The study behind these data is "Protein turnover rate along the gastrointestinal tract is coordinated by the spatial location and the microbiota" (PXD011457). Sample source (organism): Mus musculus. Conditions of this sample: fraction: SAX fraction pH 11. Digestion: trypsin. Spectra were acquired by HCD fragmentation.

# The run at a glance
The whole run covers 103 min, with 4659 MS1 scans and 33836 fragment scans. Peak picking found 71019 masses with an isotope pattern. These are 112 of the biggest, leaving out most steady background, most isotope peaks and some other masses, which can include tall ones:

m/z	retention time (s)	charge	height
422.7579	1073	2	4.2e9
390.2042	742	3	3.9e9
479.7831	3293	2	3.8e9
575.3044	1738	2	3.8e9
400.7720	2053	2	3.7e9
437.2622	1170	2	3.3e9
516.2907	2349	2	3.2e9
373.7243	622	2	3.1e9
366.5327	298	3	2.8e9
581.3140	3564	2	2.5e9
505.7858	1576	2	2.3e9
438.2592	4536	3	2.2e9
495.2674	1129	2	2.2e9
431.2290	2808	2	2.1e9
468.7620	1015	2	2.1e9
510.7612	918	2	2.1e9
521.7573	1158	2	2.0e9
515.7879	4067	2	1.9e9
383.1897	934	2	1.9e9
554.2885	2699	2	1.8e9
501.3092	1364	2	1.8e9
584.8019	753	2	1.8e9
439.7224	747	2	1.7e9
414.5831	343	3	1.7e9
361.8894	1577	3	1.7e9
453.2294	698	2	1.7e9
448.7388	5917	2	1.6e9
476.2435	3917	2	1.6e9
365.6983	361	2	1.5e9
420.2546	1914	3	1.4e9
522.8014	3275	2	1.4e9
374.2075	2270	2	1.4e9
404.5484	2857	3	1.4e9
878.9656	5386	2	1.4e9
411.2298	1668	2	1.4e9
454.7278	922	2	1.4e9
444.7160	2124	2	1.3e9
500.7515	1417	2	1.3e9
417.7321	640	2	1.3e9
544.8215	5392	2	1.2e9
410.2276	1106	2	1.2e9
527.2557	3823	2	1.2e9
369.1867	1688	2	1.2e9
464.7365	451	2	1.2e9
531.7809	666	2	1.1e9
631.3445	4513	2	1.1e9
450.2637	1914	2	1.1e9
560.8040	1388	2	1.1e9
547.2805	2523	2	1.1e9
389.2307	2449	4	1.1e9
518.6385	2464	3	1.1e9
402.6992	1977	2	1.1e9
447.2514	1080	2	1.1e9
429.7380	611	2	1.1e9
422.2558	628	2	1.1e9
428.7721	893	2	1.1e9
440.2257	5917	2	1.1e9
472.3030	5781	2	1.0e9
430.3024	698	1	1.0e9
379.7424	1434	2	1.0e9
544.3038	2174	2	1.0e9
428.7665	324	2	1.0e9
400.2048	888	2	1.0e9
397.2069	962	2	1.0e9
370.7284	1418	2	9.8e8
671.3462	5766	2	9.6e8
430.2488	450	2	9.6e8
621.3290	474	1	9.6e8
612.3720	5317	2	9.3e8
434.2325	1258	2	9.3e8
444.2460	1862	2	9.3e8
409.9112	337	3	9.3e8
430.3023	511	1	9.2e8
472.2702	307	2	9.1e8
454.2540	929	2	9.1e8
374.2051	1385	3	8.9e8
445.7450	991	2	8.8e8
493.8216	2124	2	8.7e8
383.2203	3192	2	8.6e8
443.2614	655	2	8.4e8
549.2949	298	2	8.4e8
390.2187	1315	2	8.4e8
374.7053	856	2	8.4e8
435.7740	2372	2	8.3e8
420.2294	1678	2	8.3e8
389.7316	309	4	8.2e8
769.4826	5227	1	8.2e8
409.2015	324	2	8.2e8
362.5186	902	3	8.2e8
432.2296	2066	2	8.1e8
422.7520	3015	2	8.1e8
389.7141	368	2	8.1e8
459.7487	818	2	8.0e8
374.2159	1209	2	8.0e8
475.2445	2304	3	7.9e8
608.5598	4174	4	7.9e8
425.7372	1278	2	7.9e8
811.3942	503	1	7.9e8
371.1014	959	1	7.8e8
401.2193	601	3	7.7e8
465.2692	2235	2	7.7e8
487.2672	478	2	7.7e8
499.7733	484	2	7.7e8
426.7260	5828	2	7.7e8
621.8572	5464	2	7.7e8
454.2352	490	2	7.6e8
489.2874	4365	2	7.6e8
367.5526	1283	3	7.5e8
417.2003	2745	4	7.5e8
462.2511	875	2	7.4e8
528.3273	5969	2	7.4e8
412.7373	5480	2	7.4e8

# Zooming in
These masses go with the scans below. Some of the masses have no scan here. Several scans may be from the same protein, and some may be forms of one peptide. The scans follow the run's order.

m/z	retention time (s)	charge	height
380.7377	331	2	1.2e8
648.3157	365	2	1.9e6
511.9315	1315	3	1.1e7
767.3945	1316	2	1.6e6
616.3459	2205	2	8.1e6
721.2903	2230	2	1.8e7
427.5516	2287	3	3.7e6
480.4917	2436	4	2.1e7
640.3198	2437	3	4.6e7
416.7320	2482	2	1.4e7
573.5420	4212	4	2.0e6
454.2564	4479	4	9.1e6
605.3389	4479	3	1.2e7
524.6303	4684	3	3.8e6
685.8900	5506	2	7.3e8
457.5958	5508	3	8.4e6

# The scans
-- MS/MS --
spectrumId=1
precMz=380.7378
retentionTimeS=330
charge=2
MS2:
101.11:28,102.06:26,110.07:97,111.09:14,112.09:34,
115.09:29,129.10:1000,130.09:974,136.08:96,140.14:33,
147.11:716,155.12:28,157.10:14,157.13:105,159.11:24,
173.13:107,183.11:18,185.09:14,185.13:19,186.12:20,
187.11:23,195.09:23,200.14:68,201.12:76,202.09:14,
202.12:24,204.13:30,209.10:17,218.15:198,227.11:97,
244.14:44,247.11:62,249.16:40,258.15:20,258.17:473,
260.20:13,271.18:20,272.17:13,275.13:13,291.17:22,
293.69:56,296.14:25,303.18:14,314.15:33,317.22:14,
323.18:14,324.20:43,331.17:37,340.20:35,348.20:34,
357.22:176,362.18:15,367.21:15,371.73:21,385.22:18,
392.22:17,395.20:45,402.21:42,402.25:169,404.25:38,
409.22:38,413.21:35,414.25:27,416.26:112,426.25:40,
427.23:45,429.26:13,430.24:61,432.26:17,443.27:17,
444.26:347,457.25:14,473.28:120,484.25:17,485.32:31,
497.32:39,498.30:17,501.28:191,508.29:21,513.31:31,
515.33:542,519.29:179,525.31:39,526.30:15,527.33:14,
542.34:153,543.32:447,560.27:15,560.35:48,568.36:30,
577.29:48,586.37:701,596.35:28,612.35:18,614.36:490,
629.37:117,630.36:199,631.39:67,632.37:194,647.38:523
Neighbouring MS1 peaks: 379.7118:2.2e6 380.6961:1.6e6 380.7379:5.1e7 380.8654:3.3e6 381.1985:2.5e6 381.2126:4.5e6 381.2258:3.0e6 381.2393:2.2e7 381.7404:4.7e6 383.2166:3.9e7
Assignment: ISRSVAK
Chance of being right: 0.99
Next best: none found
Ions assigned:
101.11,imm. K
112.09,imm. R-NH3
129.10,y1-H2O
130.09,y1-NH3
147.11,y1
159.11,SV-CO internal
173.13,a2
183.11,b2-H2O
187.11,SV internal
200.14,y2-H2O
201.12,b2
218.15,y2
244.14,SR internal
258.15,SVA internal
272.17,b5 2+
317.22,y3
324.20,y6 2+
331.17,SRS internal
340.20,b3-NH3
357.22,b3
371.73,parent-H2O 2+
404.25,y4
414.25,RSVA internal
416.26,a4
426.25,b4-H2O
427.23,b4-NH3
430.24,SRSV internal
444.26,b4
515.33,a5
525.31,b5-H2O
526.30,b5-NH3
542.34,y5-H2O
543.32,b5
560.35,y5
586.37,a6
596.35,b6-H2O
614.36,b6
629.37,y6-H2O
630.36,y6-NH3
647.38,y6

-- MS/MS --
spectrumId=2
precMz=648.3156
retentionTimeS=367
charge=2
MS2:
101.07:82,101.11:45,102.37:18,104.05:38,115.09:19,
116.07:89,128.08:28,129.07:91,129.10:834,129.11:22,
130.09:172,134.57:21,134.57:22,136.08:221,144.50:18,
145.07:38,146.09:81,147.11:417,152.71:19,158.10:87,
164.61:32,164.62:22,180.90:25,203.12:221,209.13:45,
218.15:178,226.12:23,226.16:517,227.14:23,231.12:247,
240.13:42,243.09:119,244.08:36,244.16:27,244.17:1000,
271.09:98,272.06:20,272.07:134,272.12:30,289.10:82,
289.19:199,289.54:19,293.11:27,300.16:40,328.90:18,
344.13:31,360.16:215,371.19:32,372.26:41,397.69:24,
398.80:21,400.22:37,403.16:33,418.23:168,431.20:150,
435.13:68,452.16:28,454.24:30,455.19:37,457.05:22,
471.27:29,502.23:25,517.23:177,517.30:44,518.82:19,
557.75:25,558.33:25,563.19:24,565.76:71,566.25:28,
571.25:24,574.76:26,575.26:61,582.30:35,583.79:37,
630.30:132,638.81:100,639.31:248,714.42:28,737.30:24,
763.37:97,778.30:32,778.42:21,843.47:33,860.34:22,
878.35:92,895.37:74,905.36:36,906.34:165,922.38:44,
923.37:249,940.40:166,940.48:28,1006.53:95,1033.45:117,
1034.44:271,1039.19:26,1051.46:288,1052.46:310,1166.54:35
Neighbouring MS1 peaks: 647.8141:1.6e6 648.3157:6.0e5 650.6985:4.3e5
Assignment: no reliable match

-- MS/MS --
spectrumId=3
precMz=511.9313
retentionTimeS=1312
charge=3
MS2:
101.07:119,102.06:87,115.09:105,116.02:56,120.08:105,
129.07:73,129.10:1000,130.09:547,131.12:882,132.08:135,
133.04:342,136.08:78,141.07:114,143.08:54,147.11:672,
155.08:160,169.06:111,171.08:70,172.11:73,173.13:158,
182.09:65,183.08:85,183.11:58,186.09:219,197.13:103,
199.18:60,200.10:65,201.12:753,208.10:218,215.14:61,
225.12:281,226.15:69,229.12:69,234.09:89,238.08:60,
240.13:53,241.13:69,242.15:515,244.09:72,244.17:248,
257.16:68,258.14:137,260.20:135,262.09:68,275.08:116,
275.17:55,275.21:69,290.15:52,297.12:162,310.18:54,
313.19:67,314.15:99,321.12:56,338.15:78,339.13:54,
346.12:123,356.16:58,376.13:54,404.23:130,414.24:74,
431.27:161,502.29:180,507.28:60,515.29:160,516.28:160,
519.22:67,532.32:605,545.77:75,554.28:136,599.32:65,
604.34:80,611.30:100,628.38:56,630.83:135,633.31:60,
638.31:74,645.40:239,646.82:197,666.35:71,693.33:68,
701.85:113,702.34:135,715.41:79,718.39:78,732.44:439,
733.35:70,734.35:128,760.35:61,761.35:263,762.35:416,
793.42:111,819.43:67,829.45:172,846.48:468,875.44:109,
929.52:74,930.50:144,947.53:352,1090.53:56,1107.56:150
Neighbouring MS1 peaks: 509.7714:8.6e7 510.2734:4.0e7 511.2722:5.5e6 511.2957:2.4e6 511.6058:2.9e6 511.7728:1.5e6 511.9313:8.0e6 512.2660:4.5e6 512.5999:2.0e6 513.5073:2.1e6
Assignment: LQANC[+57.0215]TNSITRQK
Chance of being right: 0.99
Next best: none found
Ions assigned:
101.07,imm. Q
129.10,y1-H2O
130.09,y1-NH3
133.04,imm. C(cam)
147.11,y1
225.12,b2-NH3
242.15,b2
257.16,y2-H2O
258.14,y2-NH3
275.17,y2
313.19,b3
314.15,QAN internal
346.12,ANC[+57.0215] internal
376.13,NC[+57.0215]T internal
414.24,y3-NH3
431.27,y3
515.29,y4-NH3
532.32,y4
545.77,y9-NH3 2+
554.28,y9 2+
611.30,y10 2+
628.38,y5-NH3
638.31,y11-NH3 2+
645.40,y5
646.82,y11 2+
701.85,y12-H2O 2+
702.34,y12-NH3 2+
715.41,y6-NH3
732.44,y6
829.45,y7-NH3
846.48,y7
929.52,y8-H2O
930.50,y8-NH3
947.53,y8
1090.53,y9-NH3
1107.56,y9

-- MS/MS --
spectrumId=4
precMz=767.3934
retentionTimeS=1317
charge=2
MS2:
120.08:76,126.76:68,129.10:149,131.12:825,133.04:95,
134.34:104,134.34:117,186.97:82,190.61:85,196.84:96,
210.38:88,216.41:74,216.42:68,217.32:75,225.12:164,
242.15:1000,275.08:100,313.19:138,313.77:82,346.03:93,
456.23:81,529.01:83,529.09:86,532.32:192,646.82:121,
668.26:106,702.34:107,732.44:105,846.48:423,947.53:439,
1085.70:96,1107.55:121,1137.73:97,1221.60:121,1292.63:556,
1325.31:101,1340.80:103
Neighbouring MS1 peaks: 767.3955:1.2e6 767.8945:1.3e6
Same neutral mass as scan 3, in a different charge state and at about the same time. The peaks in common include that scan's b2, b3, y4, y6, y7, y8, y9 and y11 2+.
Assignment: LQANC[+57.0215]TNSITRQK
Chance of being right: 0.99
Next best: none found
Ions assigned:
129.10,y1-H2O
133.04,imm. C(cam)
225.12,b2-NH3
242.15,b2
275.08,NC[+57.0215] internal
313.19,b3
532.32,y4
646.82,y11 2+
702.34,y12-NH3 2+
732.44,y6
846.48,y7
947.53,y8
1107.55,y9
1221.60,y10
1292.63,y11

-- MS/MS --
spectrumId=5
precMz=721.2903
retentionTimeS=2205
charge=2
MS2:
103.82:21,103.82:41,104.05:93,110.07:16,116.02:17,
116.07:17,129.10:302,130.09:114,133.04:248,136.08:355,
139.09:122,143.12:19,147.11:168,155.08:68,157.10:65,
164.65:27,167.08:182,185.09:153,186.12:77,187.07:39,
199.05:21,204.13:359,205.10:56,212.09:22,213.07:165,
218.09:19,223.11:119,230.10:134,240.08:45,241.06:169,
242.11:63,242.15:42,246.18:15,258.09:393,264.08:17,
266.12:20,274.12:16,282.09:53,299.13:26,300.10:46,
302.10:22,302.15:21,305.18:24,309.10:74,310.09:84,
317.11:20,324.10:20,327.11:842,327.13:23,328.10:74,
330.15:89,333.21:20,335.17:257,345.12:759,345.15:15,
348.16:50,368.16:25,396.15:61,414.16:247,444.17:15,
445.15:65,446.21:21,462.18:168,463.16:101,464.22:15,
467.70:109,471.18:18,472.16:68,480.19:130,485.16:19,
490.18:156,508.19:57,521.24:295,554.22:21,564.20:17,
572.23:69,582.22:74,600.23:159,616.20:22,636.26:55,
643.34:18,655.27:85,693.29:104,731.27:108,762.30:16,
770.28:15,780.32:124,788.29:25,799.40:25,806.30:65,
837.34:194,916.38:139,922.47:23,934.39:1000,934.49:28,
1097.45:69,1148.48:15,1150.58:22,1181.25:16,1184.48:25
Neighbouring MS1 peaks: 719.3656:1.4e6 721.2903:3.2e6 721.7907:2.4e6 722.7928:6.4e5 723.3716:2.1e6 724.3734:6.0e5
Assignment: C[+57.0215]PSYPGSGDGEMGK
Chance of being right: 0.99
Next best: none found
Ions assigned:
104.05,imm. M
129.10,y1-H2O
130.09,y1-NH3
133.04,a1
136.08,imm. Y
147.11,y1
155.08,PG internal
157.10,PS-CO internal
167.08,PS-H2O internal
185.09,PS internal
186.12,y2-H2O
187.07,GE internal
204.13,y2
230.10,a2
240.08,b2-H2O
242.11,PGS internal
258.09,b2
299.13,PGSG internal
302.10,DGE internal
317.11,GSGD internal
327.11,b3-H2O
330.15,PSY-H2O internal
335.17,y3
345.12,b3
348.16,PSY internal
414.16,PGSGD internal
446.21,y4-H2O
464.22,y4
467.70,y10 2+
471.18,PGSGDG internal
480.19,a4
490.18,b4-H2O
508.19,b4
521.24,y5
636.26,y6
693.29,y7
762.30,y8-H2O
780.32,y8
837.34,y9
916.38,y10-H2O
934.39,y10
1097.45,y11

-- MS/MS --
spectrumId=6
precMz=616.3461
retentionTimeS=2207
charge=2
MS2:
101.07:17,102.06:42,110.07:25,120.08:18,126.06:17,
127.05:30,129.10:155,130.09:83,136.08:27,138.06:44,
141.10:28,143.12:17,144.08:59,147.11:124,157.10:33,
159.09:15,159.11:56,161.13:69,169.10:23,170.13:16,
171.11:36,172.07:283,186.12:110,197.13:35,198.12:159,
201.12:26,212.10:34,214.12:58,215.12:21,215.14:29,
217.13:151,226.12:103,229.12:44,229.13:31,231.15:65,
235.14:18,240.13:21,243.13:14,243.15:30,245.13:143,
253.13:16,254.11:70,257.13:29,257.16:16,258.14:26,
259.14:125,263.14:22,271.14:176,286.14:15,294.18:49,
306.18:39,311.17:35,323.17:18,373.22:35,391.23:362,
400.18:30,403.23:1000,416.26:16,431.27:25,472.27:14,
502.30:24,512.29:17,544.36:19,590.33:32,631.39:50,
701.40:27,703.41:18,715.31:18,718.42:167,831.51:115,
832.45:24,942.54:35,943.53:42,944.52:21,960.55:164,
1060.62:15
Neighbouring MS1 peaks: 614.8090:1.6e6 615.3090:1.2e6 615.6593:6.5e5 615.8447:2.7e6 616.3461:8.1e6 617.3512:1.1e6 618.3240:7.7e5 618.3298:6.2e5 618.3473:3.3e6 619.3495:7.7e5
Assignment: NGVELSSLRQK at M+1
Chance of being right: 0.99
Next best: none found
Ions assigned:
101.07,imm. Q
102.06,imm. E
129.10,y1-H2O
130.09,y1-NH3
144.08,a2
147.11,y1
172.07,b2
243.15,a3
253.13,b3-H2O
254.11,b3-NH3
257.16,y2-H2O
258.14,y2-NH3
271.14,b3
286.14,GVE internal
400.18,b4
416.26,y7 2+
431.27,y3
544.36,y4
631.39,y5
701.40,y6-NH3
718.42,y6
831.51,y7
942.54,y8-H2O
960.55,y8

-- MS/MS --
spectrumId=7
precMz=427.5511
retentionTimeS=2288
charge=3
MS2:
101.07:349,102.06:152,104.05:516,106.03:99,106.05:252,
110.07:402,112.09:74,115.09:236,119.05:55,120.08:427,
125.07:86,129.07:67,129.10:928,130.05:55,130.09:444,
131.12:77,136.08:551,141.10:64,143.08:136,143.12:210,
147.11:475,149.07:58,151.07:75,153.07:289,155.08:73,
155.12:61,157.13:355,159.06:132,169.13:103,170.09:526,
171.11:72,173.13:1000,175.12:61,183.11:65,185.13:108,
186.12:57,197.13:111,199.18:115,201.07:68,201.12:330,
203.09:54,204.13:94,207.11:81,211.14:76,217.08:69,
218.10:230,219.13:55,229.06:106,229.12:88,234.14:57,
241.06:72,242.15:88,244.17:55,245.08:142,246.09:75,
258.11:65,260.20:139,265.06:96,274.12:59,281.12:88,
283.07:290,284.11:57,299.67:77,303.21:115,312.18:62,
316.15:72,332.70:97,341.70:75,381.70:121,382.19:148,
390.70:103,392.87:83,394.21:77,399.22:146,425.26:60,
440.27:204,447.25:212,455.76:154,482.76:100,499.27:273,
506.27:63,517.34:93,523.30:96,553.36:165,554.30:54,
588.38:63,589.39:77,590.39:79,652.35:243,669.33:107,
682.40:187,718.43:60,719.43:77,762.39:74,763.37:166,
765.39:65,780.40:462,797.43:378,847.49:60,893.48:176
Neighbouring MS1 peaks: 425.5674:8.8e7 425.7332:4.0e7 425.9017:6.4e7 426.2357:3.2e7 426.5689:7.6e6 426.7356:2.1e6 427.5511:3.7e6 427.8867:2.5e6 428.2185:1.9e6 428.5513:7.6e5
Assignment: NMAALQERYGK
Chance of being right: 0.99
Next best: none found
Ions assigned:
101.07,imm. Q
102.06,imm. E
104.05,imm. M
112.09,imm. R-NH3
129.10,y1-H2O
130.09,y1-NH3
136.08,imm. Y
147.11,y1
186.12,y2-H2O
204.13,y2
218.10,a2
229.06,b2-NH3
246.09,b2
274.12,MAA internal
381.70,y6-H2O 2+
382.19,y6-NH3 2+
390.70,y6 2+
447.25,y7 2+
482.76,y8 2+
506.27,y4-NH3
523.30,y4
652.35,y5
762.39,y6-H2O
763.37,y6-NH3
780.40,y6
893.48,y7

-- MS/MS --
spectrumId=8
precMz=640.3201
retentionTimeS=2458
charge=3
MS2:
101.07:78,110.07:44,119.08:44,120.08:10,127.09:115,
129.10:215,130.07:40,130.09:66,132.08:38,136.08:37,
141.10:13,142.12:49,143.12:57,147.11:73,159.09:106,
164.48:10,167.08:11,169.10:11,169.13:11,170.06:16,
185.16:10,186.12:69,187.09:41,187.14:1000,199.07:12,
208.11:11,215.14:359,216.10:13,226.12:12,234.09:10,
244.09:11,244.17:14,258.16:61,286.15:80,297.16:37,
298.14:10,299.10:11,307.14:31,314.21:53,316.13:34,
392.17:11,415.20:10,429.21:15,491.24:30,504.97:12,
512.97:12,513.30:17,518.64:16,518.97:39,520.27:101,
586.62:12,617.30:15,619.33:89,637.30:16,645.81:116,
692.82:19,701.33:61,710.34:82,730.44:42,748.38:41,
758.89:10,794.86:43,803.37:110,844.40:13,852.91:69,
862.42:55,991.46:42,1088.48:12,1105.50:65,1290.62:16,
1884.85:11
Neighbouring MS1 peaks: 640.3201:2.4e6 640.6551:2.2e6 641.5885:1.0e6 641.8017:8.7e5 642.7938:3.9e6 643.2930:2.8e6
Assignment: TIVWEGKNENEVGRC[+57.0215]K
Chance of being right: 0.99
Next best: none found
Ions assigned:
129.10,y1-H2O
130.09,y1-NH3
147.11,y1
159.09,imm. W
186.12,GK internal
187.14,a2
215.14,b2
244.09,NE internal
258.16,VW-CO internal
286.15,VW internal
307.14,y2
314.21,b3
316.13,WE internal
415.20,VWE internal
429.21,EGKN internal
520.27,y4
617.30,y10 2+
619.33,y5
637.30,y11-NH3 2+
645.81,y11 2+
701.33,y12-H2O 2+
710.34,y12 2+
748.38,y6
794.86,y13-NH3 2+
803.37,y13 2+
844.40,y7-H2O
852.91,y14 2+
862.42,y7
991.46,y8
1088.48,y9-NH3
1105.50,y9
1290.62,y11

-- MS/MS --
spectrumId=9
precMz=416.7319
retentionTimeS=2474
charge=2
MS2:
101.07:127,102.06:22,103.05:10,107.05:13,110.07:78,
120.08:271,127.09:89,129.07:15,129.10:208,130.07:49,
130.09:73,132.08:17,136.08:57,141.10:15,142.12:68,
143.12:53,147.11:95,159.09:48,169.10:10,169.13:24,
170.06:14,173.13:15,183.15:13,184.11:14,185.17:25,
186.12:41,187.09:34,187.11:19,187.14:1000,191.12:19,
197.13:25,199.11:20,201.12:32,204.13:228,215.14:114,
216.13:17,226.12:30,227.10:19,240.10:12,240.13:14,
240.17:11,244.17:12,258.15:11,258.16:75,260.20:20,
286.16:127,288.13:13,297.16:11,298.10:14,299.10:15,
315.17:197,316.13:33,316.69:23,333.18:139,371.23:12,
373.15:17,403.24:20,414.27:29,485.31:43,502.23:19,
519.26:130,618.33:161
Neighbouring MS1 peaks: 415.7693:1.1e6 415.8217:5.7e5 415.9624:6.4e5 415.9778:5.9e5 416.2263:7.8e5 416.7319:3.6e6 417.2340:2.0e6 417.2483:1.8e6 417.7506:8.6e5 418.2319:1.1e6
Compared with scan 8, the neutral mass is about 1086.49 Da lighter. Recurring here: that scan's b2 and y1. Moved by the same mass: that scan's y11 to 204.13 (y2 here).
Assignment: TIVWEGK
Chance of being right: 0.99
Next best: none found
Ions assigned:
102.06,imm. E
129.10,y1-H2O
130.09,y1-NH3
147.11,y1
159.09,imm. W
186.12,y2-H2O
187.11,y2-NH3
187.14,a2
197.13,b2-H2O
204.13,y2
215.14,b2
258.16,VW-CO internal
286.16,VW internal
288.13,WE-CO internal
315.17,y3-H2O
316.13,WE internal
333.18,y3
373.15,WEG internal
502.23,y4-NH3
519.26,y4
618.33,y5

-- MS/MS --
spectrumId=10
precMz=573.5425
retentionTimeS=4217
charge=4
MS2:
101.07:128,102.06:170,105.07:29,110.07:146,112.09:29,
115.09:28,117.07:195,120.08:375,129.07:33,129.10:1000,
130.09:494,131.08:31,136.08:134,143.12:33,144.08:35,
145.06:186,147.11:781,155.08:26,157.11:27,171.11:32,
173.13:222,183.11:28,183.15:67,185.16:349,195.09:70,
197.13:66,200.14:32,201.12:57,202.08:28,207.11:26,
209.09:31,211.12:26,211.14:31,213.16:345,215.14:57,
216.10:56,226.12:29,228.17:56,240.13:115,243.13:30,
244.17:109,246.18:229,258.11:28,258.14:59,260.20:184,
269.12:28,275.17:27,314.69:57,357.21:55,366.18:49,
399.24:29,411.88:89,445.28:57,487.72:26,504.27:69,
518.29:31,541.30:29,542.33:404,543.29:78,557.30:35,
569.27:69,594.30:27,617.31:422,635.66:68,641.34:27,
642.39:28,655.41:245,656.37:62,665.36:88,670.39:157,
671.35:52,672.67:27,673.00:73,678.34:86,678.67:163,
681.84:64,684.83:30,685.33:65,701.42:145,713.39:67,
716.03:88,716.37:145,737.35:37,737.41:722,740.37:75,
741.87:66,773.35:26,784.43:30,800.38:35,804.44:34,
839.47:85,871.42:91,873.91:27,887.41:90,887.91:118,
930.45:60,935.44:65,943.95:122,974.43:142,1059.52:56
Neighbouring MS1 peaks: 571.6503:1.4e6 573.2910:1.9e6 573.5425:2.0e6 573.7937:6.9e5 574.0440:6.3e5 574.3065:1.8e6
Assignment: GSLERLGSQEPERADFGSNIK at M+1
Chance of being right: 0.99
Next best: none found
Ions assigned:
101.07,imm. Q
102.06,imm. E
112.09,imm. R-NH3
117.07,a2
120.08,imm. F
129.10,y1-H2O
130.09,y1-NH3
145.06,b2
147.11,y1
240.13,b3-H2O
258.14,b3
260.20,y2
357.21,y3-NH3
399.24,LER internal
411.88,y11 3+
504.27,y9 2+
518.29,y5
543.29,b5
569.27,PERAD internal
617.31,y11 2+
656.37,b6
665.36,y6
678.34,y18 3+
678.67,y18 3+ isotope
681.84,y12 2+
713.39,b7
716.03,y19 3+
716.37,y19 3+ isotope
737.35,y13-NH3 2+

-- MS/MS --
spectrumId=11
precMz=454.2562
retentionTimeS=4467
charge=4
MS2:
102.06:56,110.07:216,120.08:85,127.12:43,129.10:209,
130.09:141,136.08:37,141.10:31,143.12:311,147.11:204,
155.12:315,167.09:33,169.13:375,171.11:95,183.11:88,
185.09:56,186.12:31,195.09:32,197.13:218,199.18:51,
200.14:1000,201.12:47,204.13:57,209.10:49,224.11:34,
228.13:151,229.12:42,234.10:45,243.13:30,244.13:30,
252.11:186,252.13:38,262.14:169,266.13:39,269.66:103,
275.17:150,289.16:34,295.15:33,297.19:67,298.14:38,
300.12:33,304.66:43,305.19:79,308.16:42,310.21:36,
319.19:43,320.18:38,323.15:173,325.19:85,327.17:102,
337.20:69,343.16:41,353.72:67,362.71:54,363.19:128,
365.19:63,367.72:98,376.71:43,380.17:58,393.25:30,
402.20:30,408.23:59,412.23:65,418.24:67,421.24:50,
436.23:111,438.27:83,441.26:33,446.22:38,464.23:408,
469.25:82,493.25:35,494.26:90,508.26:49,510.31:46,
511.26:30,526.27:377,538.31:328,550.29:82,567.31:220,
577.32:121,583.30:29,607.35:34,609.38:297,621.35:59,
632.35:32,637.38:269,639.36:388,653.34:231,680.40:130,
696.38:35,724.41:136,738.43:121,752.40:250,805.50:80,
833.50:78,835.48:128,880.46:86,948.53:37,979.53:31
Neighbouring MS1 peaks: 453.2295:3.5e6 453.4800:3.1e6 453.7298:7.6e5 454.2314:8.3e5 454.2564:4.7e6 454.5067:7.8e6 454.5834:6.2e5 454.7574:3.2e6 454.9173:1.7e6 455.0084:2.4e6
Assignment: [+57.0215]-GLDPARVNVPVIGGHAGK
Chance of being right: 0.70
Next best: none found
Ions assigned:
110.07,imm. H
129.10,y1-H2O
130.09,y1-NH3
147.11,y1
186.12,y2-H2O
200.14,a2
204.13,y2
228.13,b2
252.11,GGH internal
266.13,GHA internal
275.17,y3
310.21,PVI internal
320.18,y7 2+
323.15,GGHA internal
343.16,b3
365.19,IGGH internal
412.23,y4
418.24,y9 2+
441.26,ARVN internal
469.25,y5
526.27,y6
538.31,PARVN internal
637.38,PARVNV internal
639.36,y7
738.43,y8
835.48,y9
880.46,b8
979.53,b9

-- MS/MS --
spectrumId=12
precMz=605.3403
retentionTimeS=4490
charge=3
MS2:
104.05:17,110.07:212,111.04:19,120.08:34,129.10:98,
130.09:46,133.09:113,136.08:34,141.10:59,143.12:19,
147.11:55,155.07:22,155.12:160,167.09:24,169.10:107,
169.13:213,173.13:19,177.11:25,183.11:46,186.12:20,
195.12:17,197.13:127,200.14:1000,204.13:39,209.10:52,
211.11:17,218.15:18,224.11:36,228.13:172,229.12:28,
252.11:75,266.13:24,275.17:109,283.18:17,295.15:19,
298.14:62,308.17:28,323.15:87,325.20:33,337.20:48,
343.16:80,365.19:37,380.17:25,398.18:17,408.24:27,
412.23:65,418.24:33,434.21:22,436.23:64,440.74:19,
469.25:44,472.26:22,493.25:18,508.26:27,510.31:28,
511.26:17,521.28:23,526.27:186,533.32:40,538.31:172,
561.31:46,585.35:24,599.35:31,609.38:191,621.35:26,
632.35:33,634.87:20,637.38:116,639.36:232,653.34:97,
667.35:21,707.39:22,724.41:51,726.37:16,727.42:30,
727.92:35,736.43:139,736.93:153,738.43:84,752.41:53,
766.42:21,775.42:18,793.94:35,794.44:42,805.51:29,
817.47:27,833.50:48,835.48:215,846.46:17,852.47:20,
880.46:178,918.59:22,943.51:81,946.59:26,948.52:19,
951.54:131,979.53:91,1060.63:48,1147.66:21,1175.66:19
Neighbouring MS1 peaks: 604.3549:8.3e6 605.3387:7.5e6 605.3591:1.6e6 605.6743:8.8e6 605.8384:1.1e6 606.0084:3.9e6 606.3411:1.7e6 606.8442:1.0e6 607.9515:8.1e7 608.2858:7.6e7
Assignment: [+57.0215]-GLDPARVNVPVIGGHAGK
Chance of being right: 0.70
Next best: none found
Ions assigned:
110.07,imm. H
129.10,y1-H2O
130.09,y1-NH3
141.10,PA-CO internal
147.11,y1
169.10,PA internal
169.13,VP-CO internal
186.12,y2-H2O
197.13,VP internal
200.14,a2
204.13,y2
209.10,HA internal
228.13,b2
229.12,LD internal
252.11,GGH internal
266.13,GHA internal
275.17,y3
323.15,GGHA internal
325.20,PAR internal
343.16,b3
365.19,IGGH internal
412.23,y4
418.24,y9 2+
440.74,b8 2+
469.25,y5
526.27,y6
538.31,PARVN internal
561.31,PVIGGH internal
637.38,PARVNV internal
639.36,y7
667.35,b6
727.92,y15-NH3 2+
736.43,y15 2+
736.93,y15 2+ isotope
738.43,y8
766.42,b7
793.94,y16 2+
794.44,y16 2+ isotope
835.48,y9
852.47,a8
880.46,b8
951.54,a9
979.53,b9
1147.66,y12
1175.66,b11

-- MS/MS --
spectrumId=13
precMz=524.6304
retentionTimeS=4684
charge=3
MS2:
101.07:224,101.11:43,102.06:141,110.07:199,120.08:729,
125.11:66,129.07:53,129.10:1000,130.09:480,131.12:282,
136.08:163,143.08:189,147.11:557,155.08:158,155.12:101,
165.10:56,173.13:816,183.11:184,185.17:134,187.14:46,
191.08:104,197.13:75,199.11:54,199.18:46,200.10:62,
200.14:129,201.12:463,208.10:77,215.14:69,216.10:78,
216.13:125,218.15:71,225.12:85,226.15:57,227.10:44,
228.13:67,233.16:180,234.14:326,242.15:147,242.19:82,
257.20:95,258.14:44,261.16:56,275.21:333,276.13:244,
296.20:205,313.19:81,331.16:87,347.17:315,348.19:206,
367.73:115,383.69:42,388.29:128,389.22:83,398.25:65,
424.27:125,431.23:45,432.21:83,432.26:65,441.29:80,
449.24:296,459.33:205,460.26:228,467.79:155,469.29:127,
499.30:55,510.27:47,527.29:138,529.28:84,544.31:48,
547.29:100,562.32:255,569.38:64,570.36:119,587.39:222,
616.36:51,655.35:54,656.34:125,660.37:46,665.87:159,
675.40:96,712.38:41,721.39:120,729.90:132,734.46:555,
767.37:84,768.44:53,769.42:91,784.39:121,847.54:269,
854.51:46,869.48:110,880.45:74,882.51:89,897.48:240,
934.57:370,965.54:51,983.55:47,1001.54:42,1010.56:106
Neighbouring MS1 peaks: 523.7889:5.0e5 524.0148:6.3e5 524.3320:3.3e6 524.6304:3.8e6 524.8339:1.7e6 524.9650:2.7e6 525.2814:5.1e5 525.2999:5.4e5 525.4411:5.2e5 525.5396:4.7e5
Assignment: LQERLQEILTNSK
Chance of being right: 0.99
Next best: none found
Ions assigned:
101.07,imm. Q
101.11,imm. K
102.06,imm. E
129.10,y1-H2O
130.09,y1-NH3
147.11,y1
216.13,y2-H2O
225.12,y4 2+
234.14,y2
242.15,b2
331.16,y3-NH3
348.19,y3
398.25,RLQ internal
431.23,y4-H2O
432.21,y4-NH3
449.24,y4
499.30,a4
510.27,b4-NH3
527.29,b4
544.31,y5-H2O
562.32,y5
665.87,y11 2+
675.40,y6
721.39,y12-NH3 2+
729.90,y12 2+
768.44,b6
869.48,a7
880.45,b7-NH3
897.48,b7
1010.56,b8
Further peaks fit a co-eluting peptide: LSLFQAIKK, charge 2, m/z 524.33; its peaks: b2 201.12, y2 275.21, y3 388.29, y4 459.33, y5 587.39, b6 660.37, y6 734.46, y7 847.54, y8 934.57

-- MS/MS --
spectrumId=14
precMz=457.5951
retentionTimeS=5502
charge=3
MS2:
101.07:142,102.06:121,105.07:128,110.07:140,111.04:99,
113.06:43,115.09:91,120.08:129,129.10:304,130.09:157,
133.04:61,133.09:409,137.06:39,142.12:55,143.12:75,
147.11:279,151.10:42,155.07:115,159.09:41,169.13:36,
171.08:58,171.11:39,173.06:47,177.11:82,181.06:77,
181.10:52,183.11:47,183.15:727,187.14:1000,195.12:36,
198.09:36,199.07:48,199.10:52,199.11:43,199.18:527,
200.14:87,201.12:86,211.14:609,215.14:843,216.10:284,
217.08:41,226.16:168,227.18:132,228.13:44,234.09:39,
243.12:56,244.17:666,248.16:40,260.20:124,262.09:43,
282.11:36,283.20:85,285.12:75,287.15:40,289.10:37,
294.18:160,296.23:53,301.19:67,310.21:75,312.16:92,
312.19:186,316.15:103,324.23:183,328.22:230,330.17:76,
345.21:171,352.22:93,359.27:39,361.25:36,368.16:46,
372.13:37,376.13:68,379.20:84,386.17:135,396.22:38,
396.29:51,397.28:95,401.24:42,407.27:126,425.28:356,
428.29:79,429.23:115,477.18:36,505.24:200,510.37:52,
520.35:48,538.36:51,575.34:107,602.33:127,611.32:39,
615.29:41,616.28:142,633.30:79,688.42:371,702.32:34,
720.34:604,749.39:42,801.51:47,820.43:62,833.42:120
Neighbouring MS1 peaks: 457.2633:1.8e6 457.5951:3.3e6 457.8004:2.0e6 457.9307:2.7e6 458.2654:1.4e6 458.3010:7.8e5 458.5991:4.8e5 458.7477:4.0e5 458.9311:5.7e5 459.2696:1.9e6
Assignment: TIIPLISQC[+57.0215]TPK
Chance of being right: 0.99
Next best: none found
Ions assigned:
101.07,imm. Q
129.10,y1-H2O
130.09,y1-NH3
133.04,imm. C(cam)
147.11,y1
187.14,a2
215.14,b2
226.16,y2-H2O
244.17,y2
310.21,b3-H2O
324.23,IIP internal
328.22,b3
345.21,y3
376.13,SQC[+57.0215] internal
397.28,a4
407.27,b4-H2O
425.28,b4
477.18,SQC[+57.0215]T internal
505.24,y4
510.37,a5
520.35,b5-H2O
538.36,b5
615.29,y5-H2O
616.28,y5-NH3
633.30,y5
702.32,y6-H2O
720.34,y6
833.42,y7

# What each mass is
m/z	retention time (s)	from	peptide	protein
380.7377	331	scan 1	ISRSVAK	Gmds
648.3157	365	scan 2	not assigned	-
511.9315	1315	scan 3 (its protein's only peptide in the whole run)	LQANC[+57.0215]TNSITRQK	Tmem120a (rests on one peptide)
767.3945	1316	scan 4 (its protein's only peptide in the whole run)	LQANC[+57.0215]TNSITRQK	Tmem120a (rests on one peptide)
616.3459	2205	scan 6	NGVELSSLRQK at M+1	Gripap1
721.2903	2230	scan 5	C[+57.0215]PSYPGSGDGEMGK	Gmds
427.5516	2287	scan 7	NMAALQERYGK	Gripap1
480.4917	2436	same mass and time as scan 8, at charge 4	TIVWEGKNENEVGRC[+57.0215]K	Gmds
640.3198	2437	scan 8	TIVWEGKNENEVGRC[+57.0215]K	Gmds
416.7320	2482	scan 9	TIVWEGK	Gmds
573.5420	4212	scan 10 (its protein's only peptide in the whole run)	GSLERLGSQEPERADFGSNIK at M+1	Rsf1 (rests on one peptide)
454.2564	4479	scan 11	[+57.0215]-GLDPARVNVPVIGGHAGK (uncertain)	Mdh2, if the peptide is right
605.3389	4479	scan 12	[+57.0215]-GLDPARVNVPVIGGHAGK (uncertain)	Mdh2, if the peptide is right
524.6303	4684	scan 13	LQERLQEILTNSK	Gripap1
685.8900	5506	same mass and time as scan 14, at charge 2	TIIPLISQC[+57.0215]TPK	Mdh2
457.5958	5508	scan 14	TIIPLISQC[+57.0215]TPK	Mdh2

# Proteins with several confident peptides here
- Scans 1, 5, 8 and 9: 4 peptides of GDP-mannose 4,6 dehydratase (Gmds, Q8K0C9). These scans cover residues 8-21, 223-229 and 295-310 of its 372 residues.
- Scans 6, 7 and 13: 3 peptides of GRIP1-associated protein 1 (Gripap1, Q8VD04). These scans cover residues 34-44, 146-156 and 593-605 of its 806 residues.